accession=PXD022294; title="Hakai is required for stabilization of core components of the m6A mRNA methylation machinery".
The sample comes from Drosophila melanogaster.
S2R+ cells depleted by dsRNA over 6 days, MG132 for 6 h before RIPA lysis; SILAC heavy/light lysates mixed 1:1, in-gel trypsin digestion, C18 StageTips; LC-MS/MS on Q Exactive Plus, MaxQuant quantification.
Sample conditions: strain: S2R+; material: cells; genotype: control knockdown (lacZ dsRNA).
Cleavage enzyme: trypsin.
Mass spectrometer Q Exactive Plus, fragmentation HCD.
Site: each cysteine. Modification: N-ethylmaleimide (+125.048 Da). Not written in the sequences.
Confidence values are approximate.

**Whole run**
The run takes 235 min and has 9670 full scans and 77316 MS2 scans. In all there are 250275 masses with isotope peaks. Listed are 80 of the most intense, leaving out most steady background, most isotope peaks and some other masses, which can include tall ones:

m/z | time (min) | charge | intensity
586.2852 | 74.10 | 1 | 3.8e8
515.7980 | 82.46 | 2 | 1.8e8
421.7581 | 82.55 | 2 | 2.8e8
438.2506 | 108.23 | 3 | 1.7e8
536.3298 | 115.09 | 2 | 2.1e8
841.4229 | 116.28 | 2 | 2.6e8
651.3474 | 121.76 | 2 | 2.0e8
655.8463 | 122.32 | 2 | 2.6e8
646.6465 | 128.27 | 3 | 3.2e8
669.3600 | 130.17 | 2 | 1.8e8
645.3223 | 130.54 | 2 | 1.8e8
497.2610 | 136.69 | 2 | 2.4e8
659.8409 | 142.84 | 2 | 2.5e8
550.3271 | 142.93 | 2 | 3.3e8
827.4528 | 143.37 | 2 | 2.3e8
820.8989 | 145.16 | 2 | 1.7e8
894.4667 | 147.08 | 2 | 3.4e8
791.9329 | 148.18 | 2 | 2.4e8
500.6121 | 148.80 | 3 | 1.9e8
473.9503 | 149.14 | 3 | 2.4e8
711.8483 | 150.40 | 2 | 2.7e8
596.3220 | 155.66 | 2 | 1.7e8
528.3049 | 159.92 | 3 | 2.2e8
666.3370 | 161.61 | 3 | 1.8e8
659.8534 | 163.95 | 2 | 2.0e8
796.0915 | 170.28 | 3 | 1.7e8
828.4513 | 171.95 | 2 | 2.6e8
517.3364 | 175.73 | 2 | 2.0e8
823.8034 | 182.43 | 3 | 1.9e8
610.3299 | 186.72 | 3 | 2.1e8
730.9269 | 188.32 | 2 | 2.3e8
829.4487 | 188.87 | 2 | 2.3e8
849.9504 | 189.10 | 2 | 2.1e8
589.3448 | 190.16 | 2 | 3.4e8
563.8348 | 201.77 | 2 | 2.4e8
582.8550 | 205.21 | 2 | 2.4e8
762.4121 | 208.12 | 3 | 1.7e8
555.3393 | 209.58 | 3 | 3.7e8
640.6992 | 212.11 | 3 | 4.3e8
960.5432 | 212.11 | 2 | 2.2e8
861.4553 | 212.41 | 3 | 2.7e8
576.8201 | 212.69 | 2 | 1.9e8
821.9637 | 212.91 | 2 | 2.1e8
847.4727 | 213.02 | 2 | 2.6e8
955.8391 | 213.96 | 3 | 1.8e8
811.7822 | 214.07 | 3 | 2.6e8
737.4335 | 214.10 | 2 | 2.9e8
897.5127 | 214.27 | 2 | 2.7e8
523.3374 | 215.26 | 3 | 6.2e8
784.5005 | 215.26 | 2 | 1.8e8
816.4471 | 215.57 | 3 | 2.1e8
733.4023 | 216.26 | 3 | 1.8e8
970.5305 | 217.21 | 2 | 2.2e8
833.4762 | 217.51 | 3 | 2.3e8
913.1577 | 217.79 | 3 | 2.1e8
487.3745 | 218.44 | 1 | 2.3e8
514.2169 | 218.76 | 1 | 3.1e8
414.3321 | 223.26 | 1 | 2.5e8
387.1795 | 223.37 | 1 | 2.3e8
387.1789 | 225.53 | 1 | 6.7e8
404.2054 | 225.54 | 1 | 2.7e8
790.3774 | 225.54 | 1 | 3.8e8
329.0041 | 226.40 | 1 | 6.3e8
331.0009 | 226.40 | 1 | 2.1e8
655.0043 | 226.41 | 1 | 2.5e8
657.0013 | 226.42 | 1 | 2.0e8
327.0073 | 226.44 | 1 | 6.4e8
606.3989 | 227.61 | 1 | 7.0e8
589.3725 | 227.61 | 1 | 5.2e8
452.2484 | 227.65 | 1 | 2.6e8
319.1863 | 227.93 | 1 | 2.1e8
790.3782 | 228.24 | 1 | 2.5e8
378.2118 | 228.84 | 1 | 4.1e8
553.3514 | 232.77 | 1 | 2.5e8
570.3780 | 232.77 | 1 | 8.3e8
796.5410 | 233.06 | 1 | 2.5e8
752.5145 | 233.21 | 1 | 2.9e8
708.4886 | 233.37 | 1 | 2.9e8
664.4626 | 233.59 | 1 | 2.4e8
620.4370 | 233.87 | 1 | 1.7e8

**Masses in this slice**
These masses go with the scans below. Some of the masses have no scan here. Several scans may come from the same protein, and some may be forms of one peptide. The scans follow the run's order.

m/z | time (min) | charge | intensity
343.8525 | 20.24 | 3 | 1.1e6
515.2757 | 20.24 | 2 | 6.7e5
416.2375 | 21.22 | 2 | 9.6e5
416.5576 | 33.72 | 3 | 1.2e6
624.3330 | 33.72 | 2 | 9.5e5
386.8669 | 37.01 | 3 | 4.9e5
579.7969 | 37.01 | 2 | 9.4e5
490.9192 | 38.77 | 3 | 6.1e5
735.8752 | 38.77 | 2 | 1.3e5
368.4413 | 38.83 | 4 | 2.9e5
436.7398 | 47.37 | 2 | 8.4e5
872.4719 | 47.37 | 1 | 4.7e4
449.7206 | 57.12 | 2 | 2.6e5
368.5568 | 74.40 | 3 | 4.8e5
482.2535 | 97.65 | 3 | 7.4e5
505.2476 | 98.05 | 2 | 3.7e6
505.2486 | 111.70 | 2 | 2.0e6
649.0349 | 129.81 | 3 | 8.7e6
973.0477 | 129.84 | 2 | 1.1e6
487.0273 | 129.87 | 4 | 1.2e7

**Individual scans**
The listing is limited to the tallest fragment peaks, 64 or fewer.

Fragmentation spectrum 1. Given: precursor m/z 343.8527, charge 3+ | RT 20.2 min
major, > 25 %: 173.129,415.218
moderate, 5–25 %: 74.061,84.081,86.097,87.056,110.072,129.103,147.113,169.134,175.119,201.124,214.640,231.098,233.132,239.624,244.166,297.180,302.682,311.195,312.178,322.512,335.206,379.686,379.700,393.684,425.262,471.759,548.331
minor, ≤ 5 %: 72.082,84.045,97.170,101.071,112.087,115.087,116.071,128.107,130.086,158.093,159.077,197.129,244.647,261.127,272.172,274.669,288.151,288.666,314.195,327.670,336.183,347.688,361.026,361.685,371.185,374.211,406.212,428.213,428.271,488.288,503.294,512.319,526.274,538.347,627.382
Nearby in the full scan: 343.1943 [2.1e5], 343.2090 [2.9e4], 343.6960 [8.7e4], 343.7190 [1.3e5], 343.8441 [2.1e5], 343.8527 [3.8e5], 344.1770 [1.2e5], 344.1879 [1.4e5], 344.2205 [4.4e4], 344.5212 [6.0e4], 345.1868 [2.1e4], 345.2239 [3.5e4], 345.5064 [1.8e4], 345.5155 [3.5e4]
Interpretation: SLASQDRPR [99%]
Protein: Scaffold attachment factor B, isoform B (Saf-B, Q8IMV6)
Matched peaks:
84.045: Q-NH3 immonium
86.097: L/I immonium
101.071: Q immonium
112.087: R-NH3 immonium
158.093: y1-NH3
159.077: int AS
173.129: a2
175.119: y1
201.124: b2
214.640: y3 2+
244.166: a3
272.172: y2
327.670: y5-NH3 2+
336.183: y5 2+
379.700: y6 2+
406.212: y7-H2O 2+
415.218: y7 2+
428.271: y3
471.759: y8 2+
526.274: y4-NH3

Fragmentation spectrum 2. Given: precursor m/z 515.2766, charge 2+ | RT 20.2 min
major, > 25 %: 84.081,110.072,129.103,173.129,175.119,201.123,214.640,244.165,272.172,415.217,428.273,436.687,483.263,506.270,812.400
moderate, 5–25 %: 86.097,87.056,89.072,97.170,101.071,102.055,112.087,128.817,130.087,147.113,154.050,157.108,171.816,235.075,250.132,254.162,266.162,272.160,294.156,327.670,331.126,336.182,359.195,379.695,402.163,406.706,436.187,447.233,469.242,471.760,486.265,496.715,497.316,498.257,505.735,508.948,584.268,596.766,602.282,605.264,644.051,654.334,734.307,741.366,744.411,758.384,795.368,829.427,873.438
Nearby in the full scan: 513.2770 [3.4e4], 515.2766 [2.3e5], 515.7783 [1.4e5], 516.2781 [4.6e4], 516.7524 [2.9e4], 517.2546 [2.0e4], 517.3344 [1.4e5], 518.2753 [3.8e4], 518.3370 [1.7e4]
Same neutral mass as scan 1, at another charge and at about the same time. Shared peaks include that scan's b2, y1, y2, y3, y5 2+, y7 2+ and y8 2+.
Interpretation: SLASQDRPR [99%]
Protein: Scaffold attachment factor B, isoform B (Saf-B, Q8IMV6)
Matched peaks:
86.097: L/I immonium
101.071: Q immonium
112.087: R-NH3 immonium
157.108: y1-H2O
173.129: a2
175.119: y1
201.123: b2
244.165: a3
254.162: y2-H2O
272.160: b3
272.172: y2
327.670: y5-NH3 2+
331.126: int SQD
336.182: y5 2+
359.195: b4
379.695: b7 2+
402.163: int ASQD
406.706: y7-NH3 2+
415.217: y7 2+
428.273: y3
469.242: b5-H2O
471.760: y8 2+
506.270: prec-H2O 2+
584.268: b6-H2O
602.282: b6
654.334: y5-NH3
758.384: b7
812.400: y7-NH3
829.427: y7

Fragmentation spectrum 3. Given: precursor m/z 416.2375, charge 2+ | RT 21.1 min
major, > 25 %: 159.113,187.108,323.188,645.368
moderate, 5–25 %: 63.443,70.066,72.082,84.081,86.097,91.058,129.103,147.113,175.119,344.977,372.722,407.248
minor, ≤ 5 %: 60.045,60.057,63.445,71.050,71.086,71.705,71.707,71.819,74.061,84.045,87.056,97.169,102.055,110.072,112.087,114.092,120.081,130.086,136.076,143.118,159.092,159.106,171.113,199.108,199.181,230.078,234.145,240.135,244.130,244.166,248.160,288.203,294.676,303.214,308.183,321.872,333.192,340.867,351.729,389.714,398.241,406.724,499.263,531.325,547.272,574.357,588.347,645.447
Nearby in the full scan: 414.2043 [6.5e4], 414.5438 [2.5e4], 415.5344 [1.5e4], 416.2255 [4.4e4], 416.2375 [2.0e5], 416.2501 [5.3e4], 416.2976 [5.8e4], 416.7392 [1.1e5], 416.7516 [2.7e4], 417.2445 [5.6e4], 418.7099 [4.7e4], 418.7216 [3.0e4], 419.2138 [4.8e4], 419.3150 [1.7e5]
Interpretation: SVGGDLKR [80%]
Protein: Scaffold attachment factor B, isoform B (Saf-B, Q8IMV6), if the peptide is right
Matched peaks:
60.045: a1
72.082: V immonium
84.081: K-NH3 immonium
86.097: L/I immonium
112.087: R-NH3 immonium
159.113: a2
175.119: y1
187.108: b2
230.078: int GGD
244.130: b3
294.676: y5 2+
303.214: y2
323.188: y6 2+
372.722: y7 2+
531.325: y4
588.347: y5
645.368: y6

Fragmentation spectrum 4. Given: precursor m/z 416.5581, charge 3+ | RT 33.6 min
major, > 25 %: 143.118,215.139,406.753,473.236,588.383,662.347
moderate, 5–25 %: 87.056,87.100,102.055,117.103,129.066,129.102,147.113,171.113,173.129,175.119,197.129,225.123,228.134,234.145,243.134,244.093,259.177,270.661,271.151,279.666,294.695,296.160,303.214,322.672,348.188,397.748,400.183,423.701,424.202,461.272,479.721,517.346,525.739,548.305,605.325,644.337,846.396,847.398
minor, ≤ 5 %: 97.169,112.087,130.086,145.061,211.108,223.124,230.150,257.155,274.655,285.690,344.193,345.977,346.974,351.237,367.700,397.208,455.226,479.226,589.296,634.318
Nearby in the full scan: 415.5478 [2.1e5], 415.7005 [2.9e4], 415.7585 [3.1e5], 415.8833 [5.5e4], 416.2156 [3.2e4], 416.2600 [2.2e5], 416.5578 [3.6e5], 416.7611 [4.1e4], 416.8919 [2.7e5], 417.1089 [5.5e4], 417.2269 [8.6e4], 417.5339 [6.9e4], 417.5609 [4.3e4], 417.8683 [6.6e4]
Interpretation: TKNEIGGSLNSK [99%]
Protein: Scaffold attachment factor B, isoform B (Saf-B, Q8IMV6)
Matched peaks:
87.056: N immonium
102.055: E immonium
129.102: y1-H2O
130.086: y1-NH3
147.113: y1
228.134: int IGG
230.150: b2
234.145: y2
274.655: y5 2+
322.672: y7-H2O 2+
344.193: b3
348.188: y3
455.226: b4-H2O
461.272: y4
473.236: b4
548.305: y5
605.325: y6
644.337: y7-H2O
662.347: y7

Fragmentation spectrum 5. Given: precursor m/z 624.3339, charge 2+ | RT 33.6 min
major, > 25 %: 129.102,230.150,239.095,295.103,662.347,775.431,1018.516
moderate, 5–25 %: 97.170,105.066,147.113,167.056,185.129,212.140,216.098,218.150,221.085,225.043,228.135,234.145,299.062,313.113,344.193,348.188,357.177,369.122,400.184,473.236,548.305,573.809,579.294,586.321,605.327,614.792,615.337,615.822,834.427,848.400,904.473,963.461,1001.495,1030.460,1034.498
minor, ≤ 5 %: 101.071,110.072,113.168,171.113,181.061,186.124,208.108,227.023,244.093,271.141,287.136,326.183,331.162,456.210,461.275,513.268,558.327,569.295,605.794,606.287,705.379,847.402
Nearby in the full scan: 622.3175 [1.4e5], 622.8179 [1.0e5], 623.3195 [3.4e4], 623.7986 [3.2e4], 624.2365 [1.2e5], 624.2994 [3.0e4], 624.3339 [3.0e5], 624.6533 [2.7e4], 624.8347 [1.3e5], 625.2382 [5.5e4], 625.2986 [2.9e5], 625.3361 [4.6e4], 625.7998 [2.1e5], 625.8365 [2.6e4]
The same neutral mass as scan 4, at another charge and at about the same time. The peaks in common include that scan's b4, y1, y2, y3, y4, y5, y6 and y7.
Interpretation: TKNEIGGSLNSK [99%]
Protein: Scaffold attachment factor B, isoform B (Saf-B, Q8IMV6)
Matched peaks:
129.102: y1-H2O
147.113: y1
171.113: int IG
212.140: b2-H2O
216.098: int NE-CO
228.135: int LN
230.150: b2
234.145: y2
244.093: int NE
326.183: b3-H2O
331.162: y3-NH3
344.193: b3
348.188: y3
357.177: int NEI
456.210: b4-NH3
461.275: y4
473.236: b4
548.305: y5
558.327: a5
569.295: b5-NH3
573.809: y11 2+
586.321: b5
605.327: y6
615.822: prec-NH3 2+
662.347: y7
775.431: y8
904.473: y9
1001.495: y10-NH3
1018.516: y10

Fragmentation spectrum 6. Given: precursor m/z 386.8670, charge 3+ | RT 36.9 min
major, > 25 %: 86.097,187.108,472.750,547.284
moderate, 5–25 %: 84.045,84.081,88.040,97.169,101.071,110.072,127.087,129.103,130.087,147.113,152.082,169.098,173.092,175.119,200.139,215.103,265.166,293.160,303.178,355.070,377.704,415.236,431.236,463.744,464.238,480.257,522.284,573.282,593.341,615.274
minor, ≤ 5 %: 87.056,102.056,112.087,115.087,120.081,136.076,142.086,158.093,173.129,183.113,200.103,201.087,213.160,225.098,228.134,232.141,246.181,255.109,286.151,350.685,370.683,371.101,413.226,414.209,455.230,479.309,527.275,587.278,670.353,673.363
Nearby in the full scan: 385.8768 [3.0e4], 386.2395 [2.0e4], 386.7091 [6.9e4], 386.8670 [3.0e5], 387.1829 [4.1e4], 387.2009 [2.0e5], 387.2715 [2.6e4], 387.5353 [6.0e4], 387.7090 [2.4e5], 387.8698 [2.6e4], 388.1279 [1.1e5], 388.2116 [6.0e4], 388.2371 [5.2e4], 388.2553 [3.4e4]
Interpretation: DVDREIQQR [99%]
Protein: Scaffold attachment factor B, isoform B (Saf-B, Q8IMV6)
Matched peaks:
84.045: E-H2O immonium
86.097: L/I immonium
88.040: a1
101.071: Q immonium
102.056: E immonium
112.087: R-NH3 immonium
158.093: y1-NH3
175.119: y1
187.108: a2
215.103: b2
286.151: y2-NH3
303.178: y2
413.226: y3-H2O
414.209: y3-NH3
415.236: y6 2+
431.236: y3
463.744: y7-H2O 2+
464.238: y7-NH3 2+
472.750: y7 2+
522.284: y8 2+
587.278: a5
615.274: b5
673.363: y5

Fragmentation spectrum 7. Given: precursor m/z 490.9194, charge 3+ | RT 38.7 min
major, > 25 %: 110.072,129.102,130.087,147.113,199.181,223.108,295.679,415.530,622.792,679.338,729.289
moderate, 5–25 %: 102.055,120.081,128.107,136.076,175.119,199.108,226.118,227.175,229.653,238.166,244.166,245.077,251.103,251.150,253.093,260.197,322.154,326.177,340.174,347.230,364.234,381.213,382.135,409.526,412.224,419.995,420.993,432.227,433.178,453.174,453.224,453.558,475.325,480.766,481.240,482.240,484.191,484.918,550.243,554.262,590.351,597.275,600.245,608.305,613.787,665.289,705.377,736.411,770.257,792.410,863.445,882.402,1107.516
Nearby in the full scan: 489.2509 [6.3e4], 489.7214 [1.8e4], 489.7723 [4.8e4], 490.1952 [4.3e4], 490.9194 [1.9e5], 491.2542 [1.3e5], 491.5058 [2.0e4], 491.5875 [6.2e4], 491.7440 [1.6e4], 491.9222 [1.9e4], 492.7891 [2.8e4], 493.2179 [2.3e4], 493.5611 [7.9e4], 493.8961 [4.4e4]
Interpretation: LLHDEASDDKSIK [99%]
Protein: Scaffold attachment factor B, isoform B (Saf-B, Q8IMV6)
Matched peaks:
102.055: E immonium
110.072: H immonium
129.102: y1-H2O
130.087: y1-NH3
147.113: y1
199.181: a2
227.175: b2
229.653: y4-NH3 2+
238.166: y4 2+
245.077: int DE
251.150: int LH
253.093: int HD
260.197: y2
295.679: y5 2+
340.174: b6 2+
347.230: y3
364.234: b3
382.135: int HDE
415.530: y11 3+
432.227: y8 2+
453.174: int HDEA
453.224: y12 3+
453.558: y12 3+ M+1
475.325: y4
484.918: prec-H2O 3+
554.262: y10 2+
590.351: y5
597.275: b11-H2O 2+
608.305: b5
613.787: y11-H2O 2+
622.792: y11 2+
679.338: b6
705.377: y6
792.410: y7
863.445: y8
1107.516: y10

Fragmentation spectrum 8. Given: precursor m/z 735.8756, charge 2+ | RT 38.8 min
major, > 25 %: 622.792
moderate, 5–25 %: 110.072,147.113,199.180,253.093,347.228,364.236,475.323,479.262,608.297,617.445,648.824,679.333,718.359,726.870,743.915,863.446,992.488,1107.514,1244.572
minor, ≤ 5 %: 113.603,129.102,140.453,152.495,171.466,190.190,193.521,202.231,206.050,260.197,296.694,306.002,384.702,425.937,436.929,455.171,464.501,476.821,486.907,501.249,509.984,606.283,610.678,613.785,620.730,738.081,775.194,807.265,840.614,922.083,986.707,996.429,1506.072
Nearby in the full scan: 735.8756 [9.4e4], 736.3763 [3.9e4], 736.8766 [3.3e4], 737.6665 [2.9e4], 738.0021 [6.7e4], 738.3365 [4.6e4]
The same neutral mass as scan 7, in a different charge state and at about the same time. The peaks in common include scan 7's b6, y1, y2, y3, y4, y8, y10 and y11 2+.
Interpretation: LLHDEASDDKSIK [99%]
Protein: Scaffold attachment factor B, isoform B (Saf-B, Q8IMV6)
Matched peaks:
110.072: H immonium
129.102: y1-H2O
147.113: y1
199.180: a2
253.093: int HD
260.197: y2
347.228: y3
364.236: b3
475.323: y4
479.262: b4
606.283: b11 2+
608.297: b5
613.785: y11-H2O 2+
622.792: y11 2+
679.333: b6
726.870: prec-H2O 2+
863.446: y8
992.488: y9
996.429: b9
1107.514: y10
1244.572: y11

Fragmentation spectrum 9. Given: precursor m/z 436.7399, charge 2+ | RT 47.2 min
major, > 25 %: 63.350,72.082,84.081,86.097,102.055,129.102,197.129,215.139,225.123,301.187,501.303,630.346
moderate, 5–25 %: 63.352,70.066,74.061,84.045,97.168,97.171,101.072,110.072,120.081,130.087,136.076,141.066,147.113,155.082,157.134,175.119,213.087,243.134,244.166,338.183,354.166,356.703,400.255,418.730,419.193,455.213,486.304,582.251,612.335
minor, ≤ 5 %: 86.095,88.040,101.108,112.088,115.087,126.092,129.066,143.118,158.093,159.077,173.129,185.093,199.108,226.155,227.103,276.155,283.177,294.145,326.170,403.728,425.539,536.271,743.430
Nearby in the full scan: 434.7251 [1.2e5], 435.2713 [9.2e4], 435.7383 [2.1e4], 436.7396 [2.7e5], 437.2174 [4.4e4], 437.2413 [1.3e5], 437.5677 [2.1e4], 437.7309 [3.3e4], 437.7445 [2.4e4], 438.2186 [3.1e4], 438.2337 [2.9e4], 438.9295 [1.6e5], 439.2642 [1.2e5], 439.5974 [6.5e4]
Interpretation: ELETVGPK [99%]
Protein: Scaffold attachment factor B, isoform B (Saf-B, Q8IMV6)
Matched peaks:
70.066: P immonium
72.082: V immonium
74.061: T immonium
84.045: E-H2O immonium
84.081: K-NH3 immonium
86.097: L/I immonium
101.108: K immonium
102.055: a1
129.102: y1-H2O
130.087: y1-NH3
147.113: y1
155.082: int GP
215.139: a2
225.123: b2-H2O
226.155: y2-H2O
243.134: b2
244.166: y2
283.177: y3-H2O
301.187: y3
354.166: b3-H2O
400.255: y4
455.213: b4-H2O
501.303: y5
612.335: y6-H2O
630.346: y6
743.430: y7

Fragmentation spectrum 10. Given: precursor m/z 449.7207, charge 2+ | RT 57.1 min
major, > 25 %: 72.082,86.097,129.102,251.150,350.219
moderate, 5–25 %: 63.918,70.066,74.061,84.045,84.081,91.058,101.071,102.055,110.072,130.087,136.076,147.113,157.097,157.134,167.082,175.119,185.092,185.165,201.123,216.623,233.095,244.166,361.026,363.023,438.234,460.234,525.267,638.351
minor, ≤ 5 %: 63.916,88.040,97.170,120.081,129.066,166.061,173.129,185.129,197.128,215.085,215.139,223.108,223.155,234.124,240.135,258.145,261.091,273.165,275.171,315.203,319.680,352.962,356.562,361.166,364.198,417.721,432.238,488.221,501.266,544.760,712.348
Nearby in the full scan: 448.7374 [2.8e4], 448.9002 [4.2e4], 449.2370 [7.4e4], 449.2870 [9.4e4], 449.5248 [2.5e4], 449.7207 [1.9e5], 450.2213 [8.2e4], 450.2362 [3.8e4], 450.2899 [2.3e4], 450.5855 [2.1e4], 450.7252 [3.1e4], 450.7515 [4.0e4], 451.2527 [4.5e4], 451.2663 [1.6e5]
Interpretation: EMLSYQK [98%]
Protein: Scaffold attachment factor B, isoform B (Saf-B, Q8IMV6)
Matched peaks:
84.045: E-H2O immonium
84.081: K-NH3 immonium
86.097: L/I immonium
101.071: Q immonium
102.055: a1
129.102: y1-H2O
130.087: y1-NH3
136.076: Y immonium
147.113: y1
233.095: a2
258.145: y2-NH3
261.091: b2
275.171: y2
319.680: y5 2+
438.234: y3
525.267: y4
638.351: y5

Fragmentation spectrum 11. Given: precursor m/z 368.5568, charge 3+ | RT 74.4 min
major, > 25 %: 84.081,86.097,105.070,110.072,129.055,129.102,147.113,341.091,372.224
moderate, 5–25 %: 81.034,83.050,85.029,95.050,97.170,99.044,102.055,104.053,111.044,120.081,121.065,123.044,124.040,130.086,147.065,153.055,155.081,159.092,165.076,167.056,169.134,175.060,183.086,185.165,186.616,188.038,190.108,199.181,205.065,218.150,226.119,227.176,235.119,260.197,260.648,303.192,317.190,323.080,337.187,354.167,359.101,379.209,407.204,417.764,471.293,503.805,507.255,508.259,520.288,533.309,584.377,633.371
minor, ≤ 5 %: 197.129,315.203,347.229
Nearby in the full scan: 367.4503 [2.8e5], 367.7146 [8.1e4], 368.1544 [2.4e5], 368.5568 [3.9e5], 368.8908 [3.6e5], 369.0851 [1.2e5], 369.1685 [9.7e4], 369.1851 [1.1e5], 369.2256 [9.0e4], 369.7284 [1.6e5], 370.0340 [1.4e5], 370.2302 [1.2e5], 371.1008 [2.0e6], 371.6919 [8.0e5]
Interpretation: PATHLIVPGAK [99%]
Protein: Scaffold attachment factor B, isoform B (Saf-B, Q8IMV6)
Matched peaks:
84.081: K-NH3 immonium
86.097: L/I immonium
110.072: H immonium
129.102: y1-H2O
130.086: y1-NH3
147.113: y1
186.616: y4 2+
218.150: y2
226.119: int PGA
260.648: b5 2+
317.190: b6 2+
372.224: y4
379.209: a4
407.204: b4
417.764: y8 2+
471.293: y5
503.805: y10 2+
520.288: b5
584.377: y6
633.371: b6

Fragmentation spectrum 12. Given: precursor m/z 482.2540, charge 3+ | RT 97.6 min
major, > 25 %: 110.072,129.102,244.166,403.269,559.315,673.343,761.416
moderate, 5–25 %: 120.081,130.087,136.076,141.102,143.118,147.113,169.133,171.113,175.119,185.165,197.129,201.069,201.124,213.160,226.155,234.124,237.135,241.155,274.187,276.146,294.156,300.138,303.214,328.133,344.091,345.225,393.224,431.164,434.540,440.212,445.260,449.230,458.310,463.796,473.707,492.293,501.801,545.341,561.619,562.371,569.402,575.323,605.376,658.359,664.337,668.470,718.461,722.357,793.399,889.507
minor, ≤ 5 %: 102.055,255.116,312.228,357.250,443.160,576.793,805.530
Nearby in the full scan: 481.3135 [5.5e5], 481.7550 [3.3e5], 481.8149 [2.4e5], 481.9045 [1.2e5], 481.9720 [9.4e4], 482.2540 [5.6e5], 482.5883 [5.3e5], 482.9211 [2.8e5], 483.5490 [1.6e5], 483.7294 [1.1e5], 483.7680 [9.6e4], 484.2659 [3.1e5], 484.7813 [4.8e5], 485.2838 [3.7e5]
Interpretation: VCDLKSELEKR [99%]
Protein: Scaffold attachment factor B, isoform B (Saf-B, Q8IMV6)
Matched peaks:
102.055: E immonium
175.119: y1
300.138: a2
303.214: y2
328.133: b2
443.160: b3
445.260: y7 2+
449.230: y10 3+
501.801: y8 2+
545.341: y4
559.315: y9 2+
664.337: y10-H2O 2+
673.343: y10 2+
761.416: y6
889.507: y7

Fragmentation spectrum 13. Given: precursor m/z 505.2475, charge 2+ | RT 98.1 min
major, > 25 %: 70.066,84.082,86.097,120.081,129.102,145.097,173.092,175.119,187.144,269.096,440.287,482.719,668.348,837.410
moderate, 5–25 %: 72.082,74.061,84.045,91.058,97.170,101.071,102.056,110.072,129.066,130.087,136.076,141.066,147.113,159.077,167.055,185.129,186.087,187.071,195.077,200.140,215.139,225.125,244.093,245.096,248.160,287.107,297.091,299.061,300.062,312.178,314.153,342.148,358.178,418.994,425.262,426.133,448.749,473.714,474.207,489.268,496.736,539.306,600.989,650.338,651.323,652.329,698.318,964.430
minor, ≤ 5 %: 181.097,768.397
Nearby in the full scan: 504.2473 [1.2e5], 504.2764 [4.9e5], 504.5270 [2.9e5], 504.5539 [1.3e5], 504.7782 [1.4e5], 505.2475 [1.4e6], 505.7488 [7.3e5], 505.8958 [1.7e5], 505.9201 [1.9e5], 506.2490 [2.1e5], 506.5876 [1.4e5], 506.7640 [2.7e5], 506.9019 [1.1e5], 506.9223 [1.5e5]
Interpretation: CIENLHR [99%]
Protein: Scaffold attachment factor B, isoform B (Saf-B, Q8IMV6)
Matched peaks:
84.045: E-H2O immonium
86.097: L/I immonium
102.056: E immonium
110.072: H immonium
175.119: y1
312.178: y2
314.153: a2
342.148: b2
425.262: y3
496.736: prec-NH3 2+
539.306: y4
650.338: y5-H2O
651.323: y5-NH3
668.348: y5
698.318: b5

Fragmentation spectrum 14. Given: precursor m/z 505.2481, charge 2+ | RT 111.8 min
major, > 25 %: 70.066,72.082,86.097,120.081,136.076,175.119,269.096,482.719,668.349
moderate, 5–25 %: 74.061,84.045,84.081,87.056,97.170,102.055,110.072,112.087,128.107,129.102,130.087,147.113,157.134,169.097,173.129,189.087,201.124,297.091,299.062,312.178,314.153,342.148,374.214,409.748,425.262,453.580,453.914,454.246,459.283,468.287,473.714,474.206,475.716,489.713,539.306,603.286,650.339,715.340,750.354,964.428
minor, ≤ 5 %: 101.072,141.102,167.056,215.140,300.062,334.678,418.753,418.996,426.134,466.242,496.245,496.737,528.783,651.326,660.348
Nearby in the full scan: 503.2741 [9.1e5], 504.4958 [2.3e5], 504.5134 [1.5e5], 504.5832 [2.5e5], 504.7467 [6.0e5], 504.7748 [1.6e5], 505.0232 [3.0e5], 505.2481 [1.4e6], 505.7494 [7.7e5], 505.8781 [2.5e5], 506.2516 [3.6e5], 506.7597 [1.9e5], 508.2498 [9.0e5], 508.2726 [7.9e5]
The same precursor as scan 13, but 14 min later. Shared peaks include scan 13's b2, y1, y2, y3, y4 and y5.
Interpretation: CIENLHR [99%]
Protein: Scaffold attachment factor B, isoform B (Saf-B, Q8IMV6)
Matched peaks:
84.045: E-H2O immonium
86.097: L/I immonium
87.056: N immonium
102.055: E immonium
110.072: H immonium
112.087: R-NH3 immonium
175.119: y1
312.178: y2
314.153: a2
334.678: y5 2+
342.148: b2
425.262: y3
496.245: prec-H2O 2+
496.737: prec-NH3 2+
539.306: y4
650.339: y5-H2O
651.326: y5-NH3
668.349: y5

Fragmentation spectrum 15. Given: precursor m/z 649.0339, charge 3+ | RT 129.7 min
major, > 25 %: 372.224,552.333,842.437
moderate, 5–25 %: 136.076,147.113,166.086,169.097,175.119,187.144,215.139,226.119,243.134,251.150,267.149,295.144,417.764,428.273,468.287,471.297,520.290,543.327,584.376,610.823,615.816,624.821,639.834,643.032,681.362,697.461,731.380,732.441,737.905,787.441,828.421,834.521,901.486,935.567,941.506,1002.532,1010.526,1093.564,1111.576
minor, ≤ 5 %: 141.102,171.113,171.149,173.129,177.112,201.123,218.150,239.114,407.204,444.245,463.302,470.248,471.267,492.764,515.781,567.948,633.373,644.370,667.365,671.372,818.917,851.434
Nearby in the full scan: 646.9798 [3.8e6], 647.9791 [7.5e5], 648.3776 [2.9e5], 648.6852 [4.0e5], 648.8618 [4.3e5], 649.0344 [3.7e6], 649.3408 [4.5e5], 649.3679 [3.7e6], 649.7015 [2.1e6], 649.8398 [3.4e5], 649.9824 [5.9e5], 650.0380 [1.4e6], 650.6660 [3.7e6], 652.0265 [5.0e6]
Compared with scan 11, this peptide measures about 841.43 Da heavier. Shared peaks include that scan's y1, y2, y4, y5, y6 and y8 2+. Moved by the same mass, divided by the ion's charge: scan 11's b5 2+ to 681.362 (b13 2+ here), b6 2+ to 737.905 (b14 2+ here).
Interpretation: SLRAEGLDPATHLIVPGAK [99%]
Protein: Scaffold attachment factor B, isoform B (Saf-B, Q8IMV6)
Matched peaks:
141.102: int PA-CO
147.113: y1
169.097: int PA
171.113: int GL
173.129: a2
201.123: b2
218.150: y2
226.119: int PGA
239.114: int TH
251.150: int HL
372.224: y4
407.204: int PATH
417.764: y8 2+
463.302: int HLIV
468.287: y9 2+
470.248: b9 2+
471.297: y5
520.290: int PATHL
543.327: y11-H2O 2+
552.333: y11 2+
584.376: y6
615.816: b12-H2O 2+
624.821: b12 2+
633.373: int PATHLI
643.032: prec-H2O 3+
681.362: b13 2+
697.461: y7
737.905: b14 2+
787.441: b15 2+
834.521: y8
842.437: b8
935.567: y9
1010.526: b10
1093.564: b11-H2O
1111.576: b11

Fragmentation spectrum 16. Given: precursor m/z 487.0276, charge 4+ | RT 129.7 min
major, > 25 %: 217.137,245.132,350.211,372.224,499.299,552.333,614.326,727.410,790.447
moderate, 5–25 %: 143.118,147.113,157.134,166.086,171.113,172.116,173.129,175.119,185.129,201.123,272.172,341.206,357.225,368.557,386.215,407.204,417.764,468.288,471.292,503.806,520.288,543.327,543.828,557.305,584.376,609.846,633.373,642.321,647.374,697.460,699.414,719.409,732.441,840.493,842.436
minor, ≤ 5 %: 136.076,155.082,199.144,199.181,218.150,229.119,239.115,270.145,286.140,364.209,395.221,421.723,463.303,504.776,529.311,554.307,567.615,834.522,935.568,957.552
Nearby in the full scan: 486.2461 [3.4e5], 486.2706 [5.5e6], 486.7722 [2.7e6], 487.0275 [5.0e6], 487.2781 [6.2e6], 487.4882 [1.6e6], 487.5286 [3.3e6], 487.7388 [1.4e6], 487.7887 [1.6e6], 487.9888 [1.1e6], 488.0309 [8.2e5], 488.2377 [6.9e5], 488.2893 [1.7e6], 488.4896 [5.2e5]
Same neutral mass as scan 15, at another charge and at about the same time. Shared peaks include scan 15's y5, y6, y7, y8, y8 2+, y9, y9 2+ and y11 2+.
Interpretation: SLRAEGLDPATHLIVPGAK [99%]
Protein: Scaffold attachment factor B, isoform B (Saf-B, Q8IMV6)
Matched peaks:
143.118: int GL-CO
147.113: y1
155.082: int PG
171.113: int GL
173.129: a2
201.123: b2
218.150: y2
229.119: int LD
239.115: int TH
270.145: int PAT
286.140: int GLD
357.225: b3
364.209: b7 2+
368.557: y11 3+
372.224: y4
407.204: int PATH
417.764: y8 2+
421.723: b8 2+
463.303: int HLIV
468.288: y9 2+
471.292: y5
503.806: y10 2+
520.288: int PATHL
529.311: a5
543.327: y11-H2O 2+
552.333: y11 2+
557.305: b5
584.376: y6
609.846: y12 2+
614.326: b6
633.373: int PATHLI
697.460: y7
699.414: a7
727.410: b7
834.522: y8
842.436: b8
935.568: y9

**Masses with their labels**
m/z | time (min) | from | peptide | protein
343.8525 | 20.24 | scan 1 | SLASQDRPR | Saf-B
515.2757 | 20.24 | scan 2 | SLASQDRPR | Saf-B
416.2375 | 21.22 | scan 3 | SVGGDLKR (uncertain) | Saf-B, if the peptide is right
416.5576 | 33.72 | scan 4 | TKNEIGGSLNSK | Saf-B
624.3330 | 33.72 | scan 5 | TKNEIGGSLNSK | Saf-B
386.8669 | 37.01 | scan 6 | DVDREIQQR | Saf-B
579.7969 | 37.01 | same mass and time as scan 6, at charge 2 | DVDREIQQR | Saf-B
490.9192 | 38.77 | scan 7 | LLHDEASDDKSIK | Saf-B
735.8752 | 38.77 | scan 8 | LLHDEASDDKSIK | Saf-B
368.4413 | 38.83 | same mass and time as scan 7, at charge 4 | LLHDEASDDKSIK | Saf-B
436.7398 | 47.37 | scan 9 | ELETVGPK | Saf-B
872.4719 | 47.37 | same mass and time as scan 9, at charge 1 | ELETVGPK | Saf-B
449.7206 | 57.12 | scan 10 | EMLSYQK | Saf-B
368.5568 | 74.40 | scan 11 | PATHLIVPGAK | Saf-B
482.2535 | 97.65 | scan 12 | VCDLKSELEKR | Saf-B
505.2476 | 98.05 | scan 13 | CIENLHR | Saf-B
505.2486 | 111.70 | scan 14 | CIENLHR | Saf-B
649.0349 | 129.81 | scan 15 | SLRAEGLDPATHLIVPGAK | Saf-B
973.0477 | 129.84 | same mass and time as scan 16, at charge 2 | SLRAEGLDPATHLIVPGAK | Saf-B
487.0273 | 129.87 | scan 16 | SLRAEGLDPATHLIVPGAK | Saf-B

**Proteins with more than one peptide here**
- Scans 1, 2, 4, 5, 6, 7, 8, 9, 10, 11, 12, 13, 14, 15 and 16: 10 peptides of Scaffold attachment factor B, isoform B (Saf-B, Q8IMV6). These scans cover residues 13-31, 41-59, 199-211, 369-375, 388-399, 473-481, 502-510 and 520-526 of its 928 residues. Scan 3 may belong here too.